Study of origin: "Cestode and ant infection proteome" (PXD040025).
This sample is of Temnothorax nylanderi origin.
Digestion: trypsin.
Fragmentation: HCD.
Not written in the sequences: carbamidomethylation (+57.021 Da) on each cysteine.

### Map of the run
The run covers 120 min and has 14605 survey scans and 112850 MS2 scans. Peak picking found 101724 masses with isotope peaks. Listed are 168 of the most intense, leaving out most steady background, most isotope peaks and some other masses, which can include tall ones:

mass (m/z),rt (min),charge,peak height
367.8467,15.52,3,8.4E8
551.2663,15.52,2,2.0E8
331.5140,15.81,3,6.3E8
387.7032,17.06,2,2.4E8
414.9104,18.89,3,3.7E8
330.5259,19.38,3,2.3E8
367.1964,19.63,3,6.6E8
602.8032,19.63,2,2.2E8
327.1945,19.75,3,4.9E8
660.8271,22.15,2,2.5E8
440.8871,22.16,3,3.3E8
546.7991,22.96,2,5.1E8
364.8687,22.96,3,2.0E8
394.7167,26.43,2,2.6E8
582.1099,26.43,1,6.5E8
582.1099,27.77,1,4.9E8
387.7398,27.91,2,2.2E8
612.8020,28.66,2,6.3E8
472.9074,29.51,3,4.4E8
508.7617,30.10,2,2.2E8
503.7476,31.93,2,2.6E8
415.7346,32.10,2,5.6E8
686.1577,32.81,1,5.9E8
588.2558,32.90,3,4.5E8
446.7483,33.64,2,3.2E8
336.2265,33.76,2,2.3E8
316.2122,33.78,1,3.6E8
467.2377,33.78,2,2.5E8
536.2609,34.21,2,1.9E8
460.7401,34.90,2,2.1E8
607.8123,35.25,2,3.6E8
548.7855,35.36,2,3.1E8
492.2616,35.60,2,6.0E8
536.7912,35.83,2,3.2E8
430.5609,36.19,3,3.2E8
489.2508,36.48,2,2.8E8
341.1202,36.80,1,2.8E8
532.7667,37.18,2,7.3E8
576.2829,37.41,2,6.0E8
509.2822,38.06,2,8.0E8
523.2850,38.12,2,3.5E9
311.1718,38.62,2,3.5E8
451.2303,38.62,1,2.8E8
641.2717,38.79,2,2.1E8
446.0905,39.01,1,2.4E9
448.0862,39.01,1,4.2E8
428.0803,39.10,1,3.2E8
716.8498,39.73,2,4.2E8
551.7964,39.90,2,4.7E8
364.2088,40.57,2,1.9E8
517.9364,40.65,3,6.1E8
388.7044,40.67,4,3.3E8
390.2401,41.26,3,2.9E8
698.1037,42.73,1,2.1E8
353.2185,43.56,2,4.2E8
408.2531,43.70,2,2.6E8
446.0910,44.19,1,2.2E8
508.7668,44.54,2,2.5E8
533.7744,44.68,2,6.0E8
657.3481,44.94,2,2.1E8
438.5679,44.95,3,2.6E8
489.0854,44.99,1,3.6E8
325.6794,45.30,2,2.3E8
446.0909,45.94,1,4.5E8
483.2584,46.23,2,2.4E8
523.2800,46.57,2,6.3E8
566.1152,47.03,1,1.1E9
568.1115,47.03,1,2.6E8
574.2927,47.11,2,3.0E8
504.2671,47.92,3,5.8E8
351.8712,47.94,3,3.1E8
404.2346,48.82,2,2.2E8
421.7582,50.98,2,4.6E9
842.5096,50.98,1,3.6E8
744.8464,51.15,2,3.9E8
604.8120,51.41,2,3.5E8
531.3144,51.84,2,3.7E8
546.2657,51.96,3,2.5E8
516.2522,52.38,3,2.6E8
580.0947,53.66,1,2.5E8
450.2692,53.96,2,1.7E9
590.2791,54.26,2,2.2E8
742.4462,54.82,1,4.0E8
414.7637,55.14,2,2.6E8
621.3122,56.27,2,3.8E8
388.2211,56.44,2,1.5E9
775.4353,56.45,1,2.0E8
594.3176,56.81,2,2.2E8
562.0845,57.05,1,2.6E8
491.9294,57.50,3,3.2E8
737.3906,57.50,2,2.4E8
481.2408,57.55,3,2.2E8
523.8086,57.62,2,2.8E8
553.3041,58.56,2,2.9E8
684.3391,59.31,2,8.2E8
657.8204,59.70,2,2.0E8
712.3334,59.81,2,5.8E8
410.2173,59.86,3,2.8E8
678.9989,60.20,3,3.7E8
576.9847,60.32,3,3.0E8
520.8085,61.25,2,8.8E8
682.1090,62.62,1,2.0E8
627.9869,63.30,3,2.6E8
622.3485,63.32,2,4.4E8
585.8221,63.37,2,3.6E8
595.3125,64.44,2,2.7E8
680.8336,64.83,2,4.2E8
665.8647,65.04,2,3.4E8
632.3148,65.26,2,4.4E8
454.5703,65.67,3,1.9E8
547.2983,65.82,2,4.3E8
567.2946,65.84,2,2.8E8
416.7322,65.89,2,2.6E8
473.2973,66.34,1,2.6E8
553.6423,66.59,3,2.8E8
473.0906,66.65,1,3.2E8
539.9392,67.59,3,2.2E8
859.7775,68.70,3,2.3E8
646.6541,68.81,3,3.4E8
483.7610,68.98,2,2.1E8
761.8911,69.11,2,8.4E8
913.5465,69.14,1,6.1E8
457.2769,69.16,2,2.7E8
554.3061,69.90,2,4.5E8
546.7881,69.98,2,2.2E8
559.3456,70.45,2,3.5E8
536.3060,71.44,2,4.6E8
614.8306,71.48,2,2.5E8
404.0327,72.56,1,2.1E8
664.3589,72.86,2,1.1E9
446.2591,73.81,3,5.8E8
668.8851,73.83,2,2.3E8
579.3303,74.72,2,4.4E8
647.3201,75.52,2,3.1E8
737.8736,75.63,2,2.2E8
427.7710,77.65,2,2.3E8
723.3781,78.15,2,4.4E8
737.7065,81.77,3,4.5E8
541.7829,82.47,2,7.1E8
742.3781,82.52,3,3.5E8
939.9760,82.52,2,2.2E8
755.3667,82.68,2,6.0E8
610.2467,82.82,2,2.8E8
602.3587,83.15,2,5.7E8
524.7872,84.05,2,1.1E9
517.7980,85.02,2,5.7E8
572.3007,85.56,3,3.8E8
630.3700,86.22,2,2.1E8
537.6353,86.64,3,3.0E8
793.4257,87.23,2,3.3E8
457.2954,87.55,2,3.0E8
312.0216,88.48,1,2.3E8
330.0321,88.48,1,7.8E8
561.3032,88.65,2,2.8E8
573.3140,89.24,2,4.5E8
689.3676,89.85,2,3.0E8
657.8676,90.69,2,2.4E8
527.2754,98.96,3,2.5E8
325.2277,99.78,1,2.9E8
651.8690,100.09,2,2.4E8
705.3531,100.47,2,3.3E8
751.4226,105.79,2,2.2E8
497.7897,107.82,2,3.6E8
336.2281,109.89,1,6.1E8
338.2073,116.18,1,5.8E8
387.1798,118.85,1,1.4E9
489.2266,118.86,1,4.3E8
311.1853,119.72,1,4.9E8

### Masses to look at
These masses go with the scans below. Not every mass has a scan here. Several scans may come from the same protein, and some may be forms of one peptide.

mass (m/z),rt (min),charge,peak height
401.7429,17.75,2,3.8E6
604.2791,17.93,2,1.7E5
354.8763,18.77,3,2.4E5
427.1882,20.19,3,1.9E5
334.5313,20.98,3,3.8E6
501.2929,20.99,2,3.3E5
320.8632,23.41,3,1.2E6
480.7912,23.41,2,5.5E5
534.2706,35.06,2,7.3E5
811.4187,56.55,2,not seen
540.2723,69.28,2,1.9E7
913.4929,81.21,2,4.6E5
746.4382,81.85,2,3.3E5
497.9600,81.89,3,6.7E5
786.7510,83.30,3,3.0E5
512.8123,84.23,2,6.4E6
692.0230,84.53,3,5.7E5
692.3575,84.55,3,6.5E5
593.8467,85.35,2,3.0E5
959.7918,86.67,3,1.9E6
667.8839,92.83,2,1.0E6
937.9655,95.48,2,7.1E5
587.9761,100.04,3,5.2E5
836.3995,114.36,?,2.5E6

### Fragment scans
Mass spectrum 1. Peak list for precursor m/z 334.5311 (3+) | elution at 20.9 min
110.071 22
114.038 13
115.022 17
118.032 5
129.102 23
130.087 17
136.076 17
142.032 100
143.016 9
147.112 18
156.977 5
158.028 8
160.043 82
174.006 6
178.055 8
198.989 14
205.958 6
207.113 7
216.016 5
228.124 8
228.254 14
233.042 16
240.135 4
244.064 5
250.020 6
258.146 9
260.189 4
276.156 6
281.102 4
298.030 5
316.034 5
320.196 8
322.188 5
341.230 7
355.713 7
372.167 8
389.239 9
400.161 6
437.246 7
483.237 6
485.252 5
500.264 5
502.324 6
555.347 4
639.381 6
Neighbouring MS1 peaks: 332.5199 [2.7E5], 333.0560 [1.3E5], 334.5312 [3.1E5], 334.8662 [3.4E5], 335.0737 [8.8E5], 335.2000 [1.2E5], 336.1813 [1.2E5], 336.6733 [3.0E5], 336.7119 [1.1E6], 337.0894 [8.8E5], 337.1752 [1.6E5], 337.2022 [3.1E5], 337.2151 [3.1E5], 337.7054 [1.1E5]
Peptide: KYAHLIEK (near certain)
Protein: Transaldolase (LOC112452466, A0A6J1PGT0, Temnothorax curvispinosus)
Fragment ions: y1 +K (147.112) | y2 +E (276.156) | y3 +I (389.239) | y4 +L (502.324) | y5 +H (639.381) | y5^2 (320.196) | y6^2 +A (355.713) | y7^2 +Y (437.246) | b4 (500.264) | y1-18 (129.102) | y1-17 (130.087) | y2-18 (258.146) | b4-17 (483.237) | int(AHL) (322.188) | int(YAH) (372.167) | int(YAHL) (485.252) | imm H (110.071) | imm Y (136.076)

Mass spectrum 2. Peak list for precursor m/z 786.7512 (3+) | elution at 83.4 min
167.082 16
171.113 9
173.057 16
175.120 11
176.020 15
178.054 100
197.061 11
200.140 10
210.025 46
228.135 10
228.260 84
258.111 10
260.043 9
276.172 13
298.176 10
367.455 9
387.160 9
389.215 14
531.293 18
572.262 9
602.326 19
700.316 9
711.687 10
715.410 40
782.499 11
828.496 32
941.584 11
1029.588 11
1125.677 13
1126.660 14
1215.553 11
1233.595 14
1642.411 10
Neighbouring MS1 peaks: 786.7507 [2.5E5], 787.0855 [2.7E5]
Peptide: EQFKPTDATTNPSLILAAANQK (very likely)
Protein: Transaldolase (LOC112452466, A0A6J1PGT0, Temnothorax curvispinosus)
Fragment ions: y3 +NQK (389.215) | y5 +AA (531.293) | y6 +A (602.326) | y7 +L (715.410) | y8 +I (828.496) | y9 +L (941.584) | y11 +PS (1125.677) | b2 +EQ (258.111) | b11 (1233.595) | b3-18 (387.160) | b11-18 (1215.553) | b13-18^2 (700.316) | int(PSL) (298.176)

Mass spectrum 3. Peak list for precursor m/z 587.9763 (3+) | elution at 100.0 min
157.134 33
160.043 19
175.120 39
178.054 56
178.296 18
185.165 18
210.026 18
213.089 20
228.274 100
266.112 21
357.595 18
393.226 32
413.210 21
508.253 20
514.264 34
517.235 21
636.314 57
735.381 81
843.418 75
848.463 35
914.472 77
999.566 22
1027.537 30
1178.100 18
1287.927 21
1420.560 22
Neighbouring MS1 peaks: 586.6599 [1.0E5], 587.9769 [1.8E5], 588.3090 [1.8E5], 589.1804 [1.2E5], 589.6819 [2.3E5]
Peptide: RLEDLSEAIVQDFAR (near certain)
Protein: GOLD domain-containing protein (DBV15_02680, A0A4S2KEA6, Temnothorax longispinosus)
Fragment ions: y1 +R (175.120) | y3 +FA (393.226) | y4 +D (508.253) | y5 +Q (636.314) | y6 +V (735.381) | y7 +I (848.463) | b4 (514.264) | b7 +LSE (843.418) | b8 +A (914.472) | b9 +I (1027.537) | b7-18^2 (413.210)

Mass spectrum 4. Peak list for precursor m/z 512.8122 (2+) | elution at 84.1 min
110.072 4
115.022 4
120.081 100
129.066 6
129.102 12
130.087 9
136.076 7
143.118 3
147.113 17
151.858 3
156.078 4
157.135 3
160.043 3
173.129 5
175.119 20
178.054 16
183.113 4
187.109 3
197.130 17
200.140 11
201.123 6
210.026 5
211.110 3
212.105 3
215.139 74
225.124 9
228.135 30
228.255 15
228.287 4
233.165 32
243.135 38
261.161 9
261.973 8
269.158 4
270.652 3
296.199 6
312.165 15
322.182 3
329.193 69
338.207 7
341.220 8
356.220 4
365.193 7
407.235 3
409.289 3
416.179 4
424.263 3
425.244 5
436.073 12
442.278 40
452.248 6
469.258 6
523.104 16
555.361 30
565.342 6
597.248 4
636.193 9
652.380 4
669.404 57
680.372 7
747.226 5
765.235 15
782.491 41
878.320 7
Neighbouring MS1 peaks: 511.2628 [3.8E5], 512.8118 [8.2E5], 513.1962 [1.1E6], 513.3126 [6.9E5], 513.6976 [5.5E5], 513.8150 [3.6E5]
Peptide: EILNIIPGR (near certain)
Protein: Transaldolase (LOC112452466, A0A6J1PGT0, Temnothorax curvispinosus)
Fragment ions: y1 +R (175.119) | y3 +PG (329.193) | y4 +I (442.278) | y5 +I (555.361) | y6 +N (669.404) | y7 +L (782.491) | b2 +EI (243.135) | b3 +L (356.220) | y3-17 (312.165) | y6-17 (652.380) | b2-18 (225.124) | b3-18 (338.207) | b4-18 (452.248) | b5-18 (565.342) | a2 (215.139) | int(LN-28) (200.140) | int(LN) (228.135) | int(ILN) (341.220)

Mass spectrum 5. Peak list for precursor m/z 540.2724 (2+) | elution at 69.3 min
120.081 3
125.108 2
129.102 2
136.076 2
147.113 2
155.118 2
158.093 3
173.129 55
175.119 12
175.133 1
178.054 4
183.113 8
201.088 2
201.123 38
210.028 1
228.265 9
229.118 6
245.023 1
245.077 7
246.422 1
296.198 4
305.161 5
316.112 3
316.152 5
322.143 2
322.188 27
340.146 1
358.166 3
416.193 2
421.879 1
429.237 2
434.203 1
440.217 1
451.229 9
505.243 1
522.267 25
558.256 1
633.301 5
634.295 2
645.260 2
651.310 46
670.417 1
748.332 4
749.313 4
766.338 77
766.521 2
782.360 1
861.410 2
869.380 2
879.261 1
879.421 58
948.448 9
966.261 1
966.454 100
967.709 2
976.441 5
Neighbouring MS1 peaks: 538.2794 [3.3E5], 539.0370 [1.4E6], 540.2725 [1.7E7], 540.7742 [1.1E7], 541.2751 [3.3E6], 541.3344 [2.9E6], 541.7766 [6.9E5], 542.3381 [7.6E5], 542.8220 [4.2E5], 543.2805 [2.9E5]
Peptide: ISLDEAEFR (near certain)
Protein: Transaldolase (LOC112452466, A0A6J1PGT0, Temnothorax curvispinosus)
Fragment ions: y1 +R (175.119) | y2 +F (322.188) | y3 +E (451.229) | y4 +A (522.267) | y5 +E (651.310) | y6 +D (766.338) | y7 +L (879.421) | y7^2 (440.217) | y8 +S (966.454) | b2 +IS (201.123) | b4 +LD (429.237) | y1-17 (158.093) | y2-17 (305.161) | y3-17 (434.203) | y4-17 (505.243) | y5-18 (633.301) | y6-18 (748.332) | y6-17 (749.313) | y7-18 (861.410) | y8-18 (948.448) | b2-18 (183.113) | b3-18 (296.198) | a2 (173.129) | int(EA) (201.088) | int(LD) (229.118) | int(DE) (245.077) | int(DEA) (316.112) | int(SLD) (316.152) | imm F (120.081)

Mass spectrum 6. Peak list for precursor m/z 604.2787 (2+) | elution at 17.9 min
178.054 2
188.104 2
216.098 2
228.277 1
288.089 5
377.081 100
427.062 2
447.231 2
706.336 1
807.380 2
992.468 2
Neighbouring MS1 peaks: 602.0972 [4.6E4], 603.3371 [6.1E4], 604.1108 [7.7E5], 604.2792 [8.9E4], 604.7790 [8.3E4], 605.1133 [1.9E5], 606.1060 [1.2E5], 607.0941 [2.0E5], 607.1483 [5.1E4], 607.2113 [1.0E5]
Peptide: NTGQTCVSANR (very likely)
Protein: Succinate-semialdehyde dehydrogenase (LOC112453858, A0A6J1PMQ7, Temnothorax curvispinosus)
Fragment ions: y4 (447.231) | y6 +CV (706.336) | y7 +T (807.380) | y9 +GQ (992.468) | b2 +NT (216.098) | a2 (188.104)

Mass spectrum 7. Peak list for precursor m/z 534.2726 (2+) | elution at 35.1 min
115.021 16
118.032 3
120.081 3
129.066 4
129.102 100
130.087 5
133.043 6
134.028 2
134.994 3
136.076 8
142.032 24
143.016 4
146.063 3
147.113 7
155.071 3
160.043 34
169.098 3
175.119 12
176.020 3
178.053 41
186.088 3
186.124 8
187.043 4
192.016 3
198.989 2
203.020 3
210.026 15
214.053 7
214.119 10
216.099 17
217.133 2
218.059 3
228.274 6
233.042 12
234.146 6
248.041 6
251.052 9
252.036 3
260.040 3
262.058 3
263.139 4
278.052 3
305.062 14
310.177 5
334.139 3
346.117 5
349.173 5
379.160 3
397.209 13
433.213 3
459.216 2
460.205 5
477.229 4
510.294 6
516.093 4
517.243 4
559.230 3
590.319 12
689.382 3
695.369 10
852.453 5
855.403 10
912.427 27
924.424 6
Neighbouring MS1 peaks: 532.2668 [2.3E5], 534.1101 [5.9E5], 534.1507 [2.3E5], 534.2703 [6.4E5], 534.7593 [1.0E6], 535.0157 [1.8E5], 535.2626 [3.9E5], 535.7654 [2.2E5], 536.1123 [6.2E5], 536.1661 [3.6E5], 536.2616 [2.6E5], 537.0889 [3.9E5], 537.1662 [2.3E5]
Peptide: TNYVIQDSK (very likely)
Protein: GOLD domain-containing protein (DBV15_02680, A0A4S2KEA6, Temnothorax longispinosus)
Fragment ions: y1 +K (147.113) | y2 +S (234.146) | y3 +D (349.173) | y4 +Q (477.229) | y5 +I (590.319) | y6 +V (689.382) | y7 +Y (852.453) | b2 +TN (216.099) | b3 +Y (379.160) | y1-18 (129.102) | y1-17 (130.087) | y4-18 (459.216) | y4-17 (460.205) | imm Y (136.076)

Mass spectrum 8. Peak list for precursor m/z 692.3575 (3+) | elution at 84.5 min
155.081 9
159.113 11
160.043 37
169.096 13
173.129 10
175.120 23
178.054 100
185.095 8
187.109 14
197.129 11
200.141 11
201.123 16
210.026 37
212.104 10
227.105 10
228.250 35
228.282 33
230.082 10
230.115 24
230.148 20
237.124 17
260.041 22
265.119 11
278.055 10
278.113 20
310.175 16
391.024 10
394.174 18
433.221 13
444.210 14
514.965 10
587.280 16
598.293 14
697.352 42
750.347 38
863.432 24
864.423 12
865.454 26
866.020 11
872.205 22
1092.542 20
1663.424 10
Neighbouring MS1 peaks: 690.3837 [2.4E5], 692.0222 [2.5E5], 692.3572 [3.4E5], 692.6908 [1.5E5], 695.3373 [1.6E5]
Peptide: AKEDPGVVSVTQIYNYYK at M+1 (near certain)
Protein: Transaldolase (LOC112452466, A0A6J1PGT0, Temnothorax curvispinosus)
Fragment ions: y2 +YK (310.175) | y3^2 +Y (237.124) | y4 +N (587.280) | y5 +Y (750.347) | y6 +I (863.432) | y8 +TQ (1092.542) | b2 +AK (200.141) | b4 +ED (444.210) | b6 +PG (598.293) | b7 +V (697.352) | b9-18 (865.454) | b9-18^2 (433.221)

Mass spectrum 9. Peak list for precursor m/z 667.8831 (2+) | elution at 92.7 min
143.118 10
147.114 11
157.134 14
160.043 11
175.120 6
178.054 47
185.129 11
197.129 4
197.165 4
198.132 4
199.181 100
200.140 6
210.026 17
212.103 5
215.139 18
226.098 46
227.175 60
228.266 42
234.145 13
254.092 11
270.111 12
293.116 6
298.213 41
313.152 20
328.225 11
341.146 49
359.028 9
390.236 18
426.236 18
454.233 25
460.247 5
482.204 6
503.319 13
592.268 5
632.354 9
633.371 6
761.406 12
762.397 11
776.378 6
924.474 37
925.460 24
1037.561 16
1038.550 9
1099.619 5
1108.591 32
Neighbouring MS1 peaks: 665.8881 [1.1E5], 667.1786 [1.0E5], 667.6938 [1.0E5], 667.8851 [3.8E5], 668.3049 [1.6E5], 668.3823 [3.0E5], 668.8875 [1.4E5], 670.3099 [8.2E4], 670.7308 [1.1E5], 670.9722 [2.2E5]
Peptide: LIALYEELGVSK (near certain)
Protein: Transaldolase (LOC112452466, A0A6J1PGT0, Temnothorax curvispinosus)
Fragment ions: y1 +K (147.114) | y2 +S (234.145) | y4 +GV (390.236) | y5 +L (503.319) | y6 +E (632.354) | y7 +E (761.406) | y8 +Y (924.474) | y9 +L (1037.561) | y10 +A (1108.591) | b2 +LI (227.175) | b3 +A (298.213) | a2 (199.181) | int(IA-28) (157.134) | int(IA) (185.129) | int(YE) (293.116)

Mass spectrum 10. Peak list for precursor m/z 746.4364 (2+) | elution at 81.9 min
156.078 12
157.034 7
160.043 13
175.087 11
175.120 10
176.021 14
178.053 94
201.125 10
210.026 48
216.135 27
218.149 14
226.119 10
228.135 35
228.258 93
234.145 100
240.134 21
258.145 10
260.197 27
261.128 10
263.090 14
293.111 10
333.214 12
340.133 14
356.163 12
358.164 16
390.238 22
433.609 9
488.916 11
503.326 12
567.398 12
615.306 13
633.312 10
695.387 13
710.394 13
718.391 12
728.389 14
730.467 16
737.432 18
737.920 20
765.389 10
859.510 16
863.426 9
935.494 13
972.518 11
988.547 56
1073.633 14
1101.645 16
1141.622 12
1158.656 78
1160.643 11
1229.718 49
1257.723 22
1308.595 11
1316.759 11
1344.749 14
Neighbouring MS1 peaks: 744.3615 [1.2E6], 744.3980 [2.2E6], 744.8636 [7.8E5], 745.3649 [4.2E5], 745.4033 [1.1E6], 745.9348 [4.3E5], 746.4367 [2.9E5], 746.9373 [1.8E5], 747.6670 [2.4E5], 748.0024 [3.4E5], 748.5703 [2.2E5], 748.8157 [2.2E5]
Peptide: RLIALYEELGVSK at M+1 (near certain)
Protein: Transaldolase (LOC112452466, A0A6J1PGT0, Temnothorax curvispinosus)
Fragment ions: y2 +SK (234.145) | y3 +V (333.214) | y4 +G (390.238) | y5 +L (503.326) | b5 (567.398) | b6 +Y (730.467) | b7 +E (859.510) | b8 +E (988.547) | b9 +L (1101.645) | b10 +G (1158.656) | b11 +V (1257.723) | b12 +S (1344.749) | y2-18 (216.135) | y12-18 (1316.759) | b10-17 (1141.622) | a9 (1073.633) | parent-17^2 (737.432)

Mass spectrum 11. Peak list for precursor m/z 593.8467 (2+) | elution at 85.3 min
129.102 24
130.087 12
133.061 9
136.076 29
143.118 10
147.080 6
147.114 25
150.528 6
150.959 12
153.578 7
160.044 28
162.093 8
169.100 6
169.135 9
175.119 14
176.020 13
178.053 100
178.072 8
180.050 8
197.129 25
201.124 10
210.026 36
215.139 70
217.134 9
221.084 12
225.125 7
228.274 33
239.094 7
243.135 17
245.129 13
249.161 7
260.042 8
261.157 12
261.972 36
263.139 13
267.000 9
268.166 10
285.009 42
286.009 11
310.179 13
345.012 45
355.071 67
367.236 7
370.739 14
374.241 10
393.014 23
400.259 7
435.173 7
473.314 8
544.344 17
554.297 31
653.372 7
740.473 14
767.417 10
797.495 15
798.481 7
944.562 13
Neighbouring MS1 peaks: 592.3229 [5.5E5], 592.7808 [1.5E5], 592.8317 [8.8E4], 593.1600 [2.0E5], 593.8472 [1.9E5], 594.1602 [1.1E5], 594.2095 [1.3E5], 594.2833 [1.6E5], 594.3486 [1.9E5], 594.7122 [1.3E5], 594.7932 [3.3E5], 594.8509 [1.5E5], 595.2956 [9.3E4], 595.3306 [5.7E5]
Peptide: EIFGPVAVINK (near certain)
Protein: Succinate-semialdehyde dehydrogenase (LOC112453858, A0A6J1PMQ7, Temnothorax curvispinosus)
Fragment ions: y1 +K (147.114) | y2 +N (261.157) | y3 +I (374.241) | y4 +V (473.314) | y5 +A (544.344) | y7 +PV (740.473) | y7^2 (370.739) | y8 +G (797.495) | y9 +F (944.562) | b2 +EI (243.135) | y1-18 (129.102) | y1-17 (130.087) | b2-18 (225.125) | a2 (215.139) | int(PVA) (268.166) | int(PVAV) (367.236)

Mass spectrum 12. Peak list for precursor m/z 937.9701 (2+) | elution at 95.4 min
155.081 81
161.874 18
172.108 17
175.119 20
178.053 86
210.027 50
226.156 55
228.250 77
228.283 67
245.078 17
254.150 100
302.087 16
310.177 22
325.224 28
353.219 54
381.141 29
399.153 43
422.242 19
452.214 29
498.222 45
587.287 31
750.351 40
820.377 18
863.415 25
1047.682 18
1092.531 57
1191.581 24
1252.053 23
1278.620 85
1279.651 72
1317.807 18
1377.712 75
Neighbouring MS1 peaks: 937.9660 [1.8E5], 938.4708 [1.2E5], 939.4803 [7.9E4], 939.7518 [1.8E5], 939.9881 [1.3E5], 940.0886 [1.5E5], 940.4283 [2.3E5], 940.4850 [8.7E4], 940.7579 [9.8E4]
Peptide: EDPGVVSVTQIYNYYK (very likely)
Protein: Transaldolase (LOC112452466, A0A6J1PGT0, Temnothorax curvispinosus)
Fragment ions: y2 +YK (310.177) | y4 +NY (587.287) | y5 +Y (750.351) | y6 +I (863.415) | y8 +TQ (1092.531) | y10 +SV (1278.620) | y11 +V (1377.712) | b2 +ED (245.078) | b4 +PG (399.153) | b5 +V (498.222) | b4-18 (381.141) | int(PGV) (254.150) | int(PGVV) (353.219)

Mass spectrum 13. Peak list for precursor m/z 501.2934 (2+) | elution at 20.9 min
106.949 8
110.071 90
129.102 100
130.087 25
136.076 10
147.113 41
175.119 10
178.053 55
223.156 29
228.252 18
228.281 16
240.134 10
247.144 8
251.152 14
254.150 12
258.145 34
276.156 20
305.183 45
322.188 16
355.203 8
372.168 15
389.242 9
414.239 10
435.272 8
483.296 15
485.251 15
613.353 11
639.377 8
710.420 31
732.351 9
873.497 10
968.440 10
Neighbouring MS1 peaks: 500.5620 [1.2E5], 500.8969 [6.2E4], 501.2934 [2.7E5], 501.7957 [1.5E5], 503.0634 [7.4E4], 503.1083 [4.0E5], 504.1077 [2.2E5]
Same neutral mass as scan 1, at another charge and at about the same time. The peaks in common include that scan's y1, y2, y3 and y5.
Peptide: KYAHLIEK (near certain)
Protein: Transaldolase (LOC112452466, A0A6J1PGT0, Temnothorax curvispinosus)
Fragment ions: y1 +K (147.113) | y2 +E (276.156) | y3 +I (389.242) | y5 +HL (639.377) | y6 +A (710.420) | y7 +Y (873.497) | b5 (613.353) | y1-18 (129.102) | y1-17 (130.087) | y2-18 (258.145) | b6-17^2 (355.203) | int(HL-28) (223.156) | int(HL) (251.152) | int(AHL) (322.188) | int(YAH) (372.168) | int(AHLI) (435.272) | int(YAHL) (485.251) | imm H (110.071) | imm Y (136.076)

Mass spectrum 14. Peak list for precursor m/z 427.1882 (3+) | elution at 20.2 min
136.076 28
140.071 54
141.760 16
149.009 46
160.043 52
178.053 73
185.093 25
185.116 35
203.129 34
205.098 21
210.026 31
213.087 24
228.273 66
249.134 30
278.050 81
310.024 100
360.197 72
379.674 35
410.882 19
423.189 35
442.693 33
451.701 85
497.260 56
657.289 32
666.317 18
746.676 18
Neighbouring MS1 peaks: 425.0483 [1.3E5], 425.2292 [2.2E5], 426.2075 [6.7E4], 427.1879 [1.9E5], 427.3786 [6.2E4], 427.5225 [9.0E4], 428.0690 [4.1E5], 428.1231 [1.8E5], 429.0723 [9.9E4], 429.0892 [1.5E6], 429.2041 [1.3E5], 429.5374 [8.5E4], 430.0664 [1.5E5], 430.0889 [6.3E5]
Peptide: ETFGSTCHGAGR (near certain)
Protein: RNA-splicing ligase RtcB homolog (LOC112462049, A0A6J1QLK0, Temnothorax curvispinosus)
Fragment ions: y4 (360.197) | y5 +H (497.260) | y5^2 (249.134) | y6 +C (657.289) | y7^2 +T (379.674) | y8^2 +S (423.189) | y9^2 +G (451.701) | y9-18^2 (442.693) | b2-18 (213.087)

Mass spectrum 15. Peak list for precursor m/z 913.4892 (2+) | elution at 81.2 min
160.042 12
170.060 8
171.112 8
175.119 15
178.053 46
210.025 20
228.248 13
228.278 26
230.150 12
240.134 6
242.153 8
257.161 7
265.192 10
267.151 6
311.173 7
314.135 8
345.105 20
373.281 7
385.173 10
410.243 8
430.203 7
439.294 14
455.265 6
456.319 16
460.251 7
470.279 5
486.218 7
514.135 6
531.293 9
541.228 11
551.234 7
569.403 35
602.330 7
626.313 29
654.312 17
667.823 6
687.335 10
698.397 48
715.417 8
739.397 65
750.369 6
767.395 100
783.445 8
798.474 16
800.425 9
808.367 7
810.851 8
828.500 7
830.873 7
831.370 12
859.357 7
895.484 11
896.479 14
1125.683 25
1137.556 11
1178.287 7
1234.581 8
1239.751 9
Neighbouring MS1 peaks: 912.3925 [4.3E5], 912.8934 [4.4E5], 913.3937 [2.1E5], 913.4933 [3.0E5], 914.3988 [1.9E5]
Relative to scan 2, this peptide measures about 532.27 Da lighter. The peaks in common include that scan's y5, y6, y7, y8 and y11.
Peptide: PTDATTNPSLILAAANQK (very likely)
Protein: Transaldolase (LOC112452466, A0A6J1PGT0, Temnothorax curvispinosus)
Fragment ions: y4 (460.251) | y5 +A (531.293) | y6 +A (602.330) | y7 +L (715.417) | y8 +I (828.500) | y11 +PSL (1125.683) | b3 +PTD (314.135) | b4 +A (385.173) | b5 +T (486.218) | y2-18 (257.161) | y7-17 (698.397) | a2 (171.112)

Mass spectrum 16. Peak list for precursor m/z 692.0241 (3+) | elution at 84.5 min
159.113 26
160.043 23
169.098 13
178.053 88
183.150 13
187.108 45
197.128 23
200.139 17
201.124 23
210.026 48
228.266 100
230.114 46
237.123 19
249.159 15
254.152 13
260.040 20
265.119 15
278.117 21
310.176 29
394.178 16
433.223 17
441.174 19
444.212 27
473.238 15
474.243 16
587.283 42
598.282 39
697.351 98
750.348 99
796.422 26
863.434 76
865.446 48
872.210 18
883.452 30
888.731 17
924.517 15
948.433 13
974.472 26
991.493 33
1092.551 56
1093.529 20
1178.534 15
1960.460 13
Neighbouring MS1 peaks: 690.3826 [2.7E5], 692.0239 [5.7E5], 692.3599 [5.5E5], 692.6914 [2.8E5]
Relative to scan 12, the neutral mass is about 199.12 Da heavier. Recurring here: that scan's y2, y4, y5, y6 and y8. Moved by the same mass: scan 12's b2 to 444.212 (b4 here), b4 to 598.282 (b6 here), b5 to 697.351 (b7 here).
Peptide: AKEDPGVVSVTQIYNYYK (near certain)
Protein: Transaldolase (LOC112452466, A0A6J1PGT0, Temnothorax curvispinosus)
Fragment ions: y2 +YK (310.176) | y3 +Y (473.238) | y3^2 (237.123) | y4 +N (587.283) | y5 +Y (750.348) | y6 +I (863.434) | y7 +Q (991.493) | y8 +T (1092.551) | b2 +AK (200.139) | b4 +ED (444.212) | b6 +PG (598.282) | b7 +V (697.351) | b8 +V (796.422) | b9 +S (883.452) | y7-17 (974.472) | b9-18 (865.446) | b9-18^2 (433.223) | int(VS-28) (159.113) | int(VS-18) (169.098) | int(VS) (187.108) | int(VT) (201.124) | int(TQ) (230.114) | int(PGV) (254.152) | int(YNY) (441.174)

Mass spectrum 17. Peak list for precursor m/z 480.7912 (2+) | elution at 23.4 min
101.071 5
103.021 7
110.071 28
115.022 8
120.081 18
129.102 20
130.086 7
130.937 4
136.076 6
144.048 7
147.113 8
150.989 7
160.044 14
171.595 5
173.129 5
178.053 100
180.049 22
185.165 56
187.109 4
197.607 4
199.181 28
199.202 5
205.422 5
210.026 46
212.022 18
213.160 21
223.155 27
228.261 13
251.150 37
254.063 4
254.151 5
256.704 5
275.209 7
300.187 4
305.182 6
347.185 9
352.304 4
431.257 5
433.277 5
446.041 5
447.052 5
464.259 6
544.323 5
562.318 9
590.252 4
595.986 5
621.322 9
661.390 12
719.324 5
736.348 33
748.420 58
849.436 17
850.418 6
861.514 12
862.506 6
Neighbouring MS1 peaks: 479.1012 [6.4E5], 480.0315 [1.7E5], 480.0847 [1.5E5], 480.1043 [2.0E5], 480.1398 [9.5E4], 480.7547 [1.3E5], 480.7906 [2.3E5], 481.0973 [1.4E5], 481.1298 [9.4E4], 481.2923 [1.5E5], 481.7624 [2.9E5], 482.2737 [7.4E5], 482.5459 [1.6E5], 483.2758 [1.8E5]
Peptide: VLSVESAKK (near certain)
Protein: Transaldolase (LOC112452466, A0A6J1PGT0, Temnothorax curvispinosus)
Fragment ions: y1 +K (147.113) | y2 +K (275.209) | y4 +SA (433.277) | y5 +E (562.318) | y6 +V (661.390) | y7 +S (748.420) | y8 +L (861.514) | y8^2 (431.257) | b2 +VL (213.160) | b3 +S (300.187) | y1-18 (129.102) | y1-17 (130.086) | a2 (185.165)

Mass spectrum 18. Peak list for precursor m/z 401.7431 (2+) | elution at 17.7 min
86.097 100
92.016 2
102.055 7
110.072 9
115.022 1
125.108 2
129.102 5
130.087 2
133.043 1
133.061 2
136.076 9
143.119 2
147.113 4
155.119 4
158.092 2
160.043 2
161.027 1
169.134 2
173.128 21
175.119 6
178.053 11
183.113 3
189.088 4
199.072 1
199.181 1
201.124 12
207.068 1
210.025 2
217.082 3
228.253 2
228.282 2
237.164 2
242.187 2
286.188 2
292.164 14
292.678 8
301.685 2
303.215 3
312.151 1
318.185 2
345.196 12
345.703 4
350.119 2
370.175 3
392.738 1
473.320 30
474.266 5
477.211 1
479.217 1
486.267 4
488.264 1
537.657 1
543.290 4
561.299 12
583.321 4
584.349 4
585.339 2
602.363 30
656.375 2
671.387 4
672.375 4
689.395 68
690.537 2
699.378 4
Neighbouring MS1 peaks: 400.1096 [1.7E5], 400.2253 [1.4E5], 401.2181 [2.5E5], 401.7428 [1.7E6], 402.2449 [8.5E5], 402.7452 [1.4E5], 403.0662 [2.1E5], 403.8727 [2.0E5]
Peptide: LSEGIRK (very likely)
Protein: Transaldolase (LOC112452466, A0A6J1PGT0, Temnothorax curvispinosus)
Fragment ions: y1 +K (147.113) | y2 +R (303.215) | y4 +GI (473.320) | y4^2 (237.164) | y5 +E (602.363) | y5^2 (301.685) | y6 +S (689.395) | b2 +LS (201.124) | b6 (656.375) | y1-18 (129.102) | y1-17 (130.087) | y2-17 (286.188) | y5-18 (584.349) | y5-17 (585.339) | y5-18^2 (292.678) | y6-18 (671.387) | y6-17 (672.375) | b2-18 (183.113) | a2 (173.128) | parent-18^2 (392.738) | int(SE-28) (189.088) | int(SE-18) (199.072) | int(SE) (217.082) | imm L/I (86.097) | imm E (102.055)

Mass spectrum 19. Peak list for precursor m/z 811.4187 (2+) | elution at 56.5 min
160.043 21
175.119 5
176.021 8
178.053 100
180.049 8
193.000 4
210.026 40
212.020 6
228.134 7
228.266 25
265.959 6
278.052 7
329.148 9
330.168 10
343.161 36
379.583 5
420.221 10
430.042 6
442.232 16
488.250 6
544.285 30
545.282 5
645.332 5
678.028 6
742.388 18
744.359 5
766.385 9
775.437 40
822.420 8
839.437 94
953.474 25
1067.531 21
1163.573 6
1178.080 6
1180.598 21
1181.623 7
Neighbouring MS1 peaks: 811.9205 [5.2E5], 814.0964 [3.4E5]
Peptide: INDVLNNPPTPGSQR (near certain)
Protein: Proteasomal ubiquitin receptor ADRM1 homolog (LOC112463987, A0A6J1R058, Temnothorax curvispinosus)
Fragment ions: y1 +R (175.119) | y5 (544.285) | y6 +T (645.332) | y7 +P (742.388) | y8 +P (839.437) | y8^2 (420.221) | y9 +N (953.474) | y10 +N (1067.531) | y11 +L (1180.598) | b2 +IN (228.134) | b3 +D (343.161) | b4 +V (442.232) | y8-17 (822.420) | y11-17 (1163.573) | b7-17 (766.385) | int(NDV) (329.148)

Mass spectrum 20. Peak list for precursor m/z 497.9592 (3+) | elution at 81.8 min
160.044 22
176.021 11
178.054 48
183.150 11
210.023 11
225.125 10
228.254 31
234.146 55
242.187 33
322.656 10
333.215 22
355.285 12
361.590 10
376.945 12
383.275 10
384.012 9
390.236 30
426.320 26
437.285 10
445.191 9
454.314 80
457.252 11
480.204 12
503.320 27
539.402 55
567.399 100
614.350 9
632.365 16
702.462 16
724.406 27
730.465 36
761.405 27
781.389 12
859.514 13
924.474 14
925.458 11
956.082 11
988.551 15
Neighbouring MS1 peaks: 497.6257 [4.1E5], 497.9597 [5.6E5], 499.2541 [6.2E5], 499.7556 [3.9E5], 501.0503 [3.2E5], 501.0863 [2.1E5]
Peptide: RLIALYEELGVSK at M+1 (near certain)
Protein: Transaldolase (LOC112452466, A0A6J1PGT0, Temnothorax curvispinosus)
Fragment ions: y2 +SK (234.146) | y3 +V (333.215) | y4 +G (390.236) | y5 +L (503.320) | y6 +E (632.365) | y7 +E (761.405) | y8 +Y (924.474) | b3 +RLI (383.275) | b4 +A (454.314) | b5 +L (567.399) | b6 +Y (730.465) | b7 +E (859.514) | b8 +E (988.551) | y6-18 (614.350) | b4-17 (437.285) | a3 (355.285) | a4 (426.320) | a5 (539.402)

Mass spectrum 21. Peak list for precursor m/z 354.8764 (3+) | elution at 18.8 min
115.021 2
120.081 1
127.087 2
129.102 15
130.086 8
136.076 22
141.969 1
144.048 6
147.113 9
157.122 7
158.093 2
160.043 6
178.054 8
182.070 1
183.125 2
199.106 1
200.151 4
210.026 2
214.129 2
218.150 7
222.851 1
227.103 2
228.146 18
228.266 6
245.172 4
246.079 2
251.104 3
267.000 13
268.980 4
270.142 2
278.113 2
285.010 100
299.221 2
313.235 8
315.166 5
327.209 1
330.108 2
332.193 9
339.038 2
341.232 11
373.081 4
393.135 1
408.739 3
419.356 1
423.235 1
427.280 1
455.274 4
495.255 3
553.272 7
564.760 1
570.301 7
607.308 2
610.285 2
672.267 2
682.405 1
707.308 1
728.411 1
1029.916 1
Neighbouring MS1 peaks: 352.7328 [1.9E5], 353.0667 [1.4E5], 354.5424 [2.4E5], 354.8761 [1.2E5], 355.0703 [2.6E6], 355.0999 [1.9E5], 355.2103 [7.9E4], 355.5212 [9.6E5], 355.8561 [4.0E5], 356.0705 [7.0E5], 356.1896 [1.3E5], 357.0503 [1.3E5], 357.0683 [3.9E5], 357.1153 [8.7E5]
Peptide: no peptide assigned

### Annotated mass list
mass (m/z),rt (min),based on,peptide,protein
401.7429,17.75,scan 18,LSEGIRK,Transaldolase (A0A6J1PGT0)
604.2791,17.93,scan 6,NTGQTCVSANR,Succinate-semialdehyde dehydrogenase (A0A6J1PMQ7)
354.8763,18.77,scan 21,unlabelled,-
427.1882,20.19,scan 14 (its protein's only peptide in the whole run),ETFGSTCHGAGR,RNA-splicing ligase RtcB homolog (A0A6J1QLK0) (rests on one peptide)
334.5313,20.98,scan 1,KYAHLIEK,Transaldolase (A0A6J1PGT0)
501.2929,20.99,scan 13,KYAHLIEK,Transaldolase (A0A6J1PGT0)
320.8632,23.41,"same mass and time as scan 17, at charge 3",VLSVESAKK,Transaldolase (A0A6J1PGT0)
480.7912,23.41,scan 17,VLSVESAKK,Transaldolase (A0A6J1PGT0)
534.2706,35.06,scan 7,TNYVIQDSK,GOLD domain-containing protein (A0A4S2KEA6)
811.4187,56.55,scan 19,INDVLNNPPTPGSQR,Proteasomal ubiquitin receptor ADRM1 homolog (A0A6J1R058)
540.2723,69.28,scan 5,ISLDEAEFR,Transaldolase (A0A6J1PGT0)
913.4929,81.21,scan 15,PTDATTNPSLILAAANQK,Transaldolase (A0A6J1PGT0)
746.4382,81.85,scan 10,RLIALYEELGVSK at M+1,Transaldolase (A0A6J1PGT0)
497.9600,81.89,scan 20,RLIALYEELGVSK at M+1,Transaldolase (A0A6J1PGT0)
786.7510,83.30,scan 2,EQFKPTDATTNPSLILAAANQK,Transaldolase (A0A6J1PGT0)
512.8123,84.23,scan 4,EILNIIPGR,Transaldolase (A0A6J1PGT0)
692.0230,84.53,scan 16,AKEDPGVVSVTQIYNYYK,Transaldolase (A0A6J1PGT0)
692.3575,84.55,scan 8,AKEDPGVVSVTQIYNYYK at M+1,Transaldolase (A0A6J1PGT0)
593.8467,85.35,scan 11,EIFGPVAVINK,Succinate-semialdehyde dehydrogenase (A0A6J1PMQ7)
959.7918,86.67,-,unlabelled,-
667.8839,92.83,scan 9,LIALYEELGVSK,Transaldolase (A0A6J1PGT0)
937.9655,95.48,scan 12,EDPGVVSVTQIYNYYK,Transaldolase (A0A6J1PGT0)
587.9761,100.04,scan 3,RLEDLSEAIVQDFAR,GOLD domain-containing protein (A0A4S2KEA6)
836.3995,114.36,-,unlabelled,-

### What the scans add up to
- Scans 1, 2, 4, 5, 8, 9, 10, 12, 13, 15, 16, 17, 18 and 20: 11 peptides of Transaldolase (LOC112452466, A0A6J1PGT0, Temnothorax curvispinosus). These scans cover residues 35-64, 94-102, 124-136, 208-225, 273-281, 287-295 and 308-314 of its 332 residues.
- Scans 3 and 7: 2 peptides of GOLD domain-containing protein (DBV15_02680, A0A4S2KEA6, Temnothorax longispinosus). These scans cover residues 57-65 and 143-157 of its 209 residues.
- Scans 6 and 11: 2 peptides of Succinate-semialdehyde dehydrogenase (LOC112453858, A0A6J1PMQ7, Temnothorax curvispinosus). These scans cover residues 340-350 and 444-454 of its 543 residues.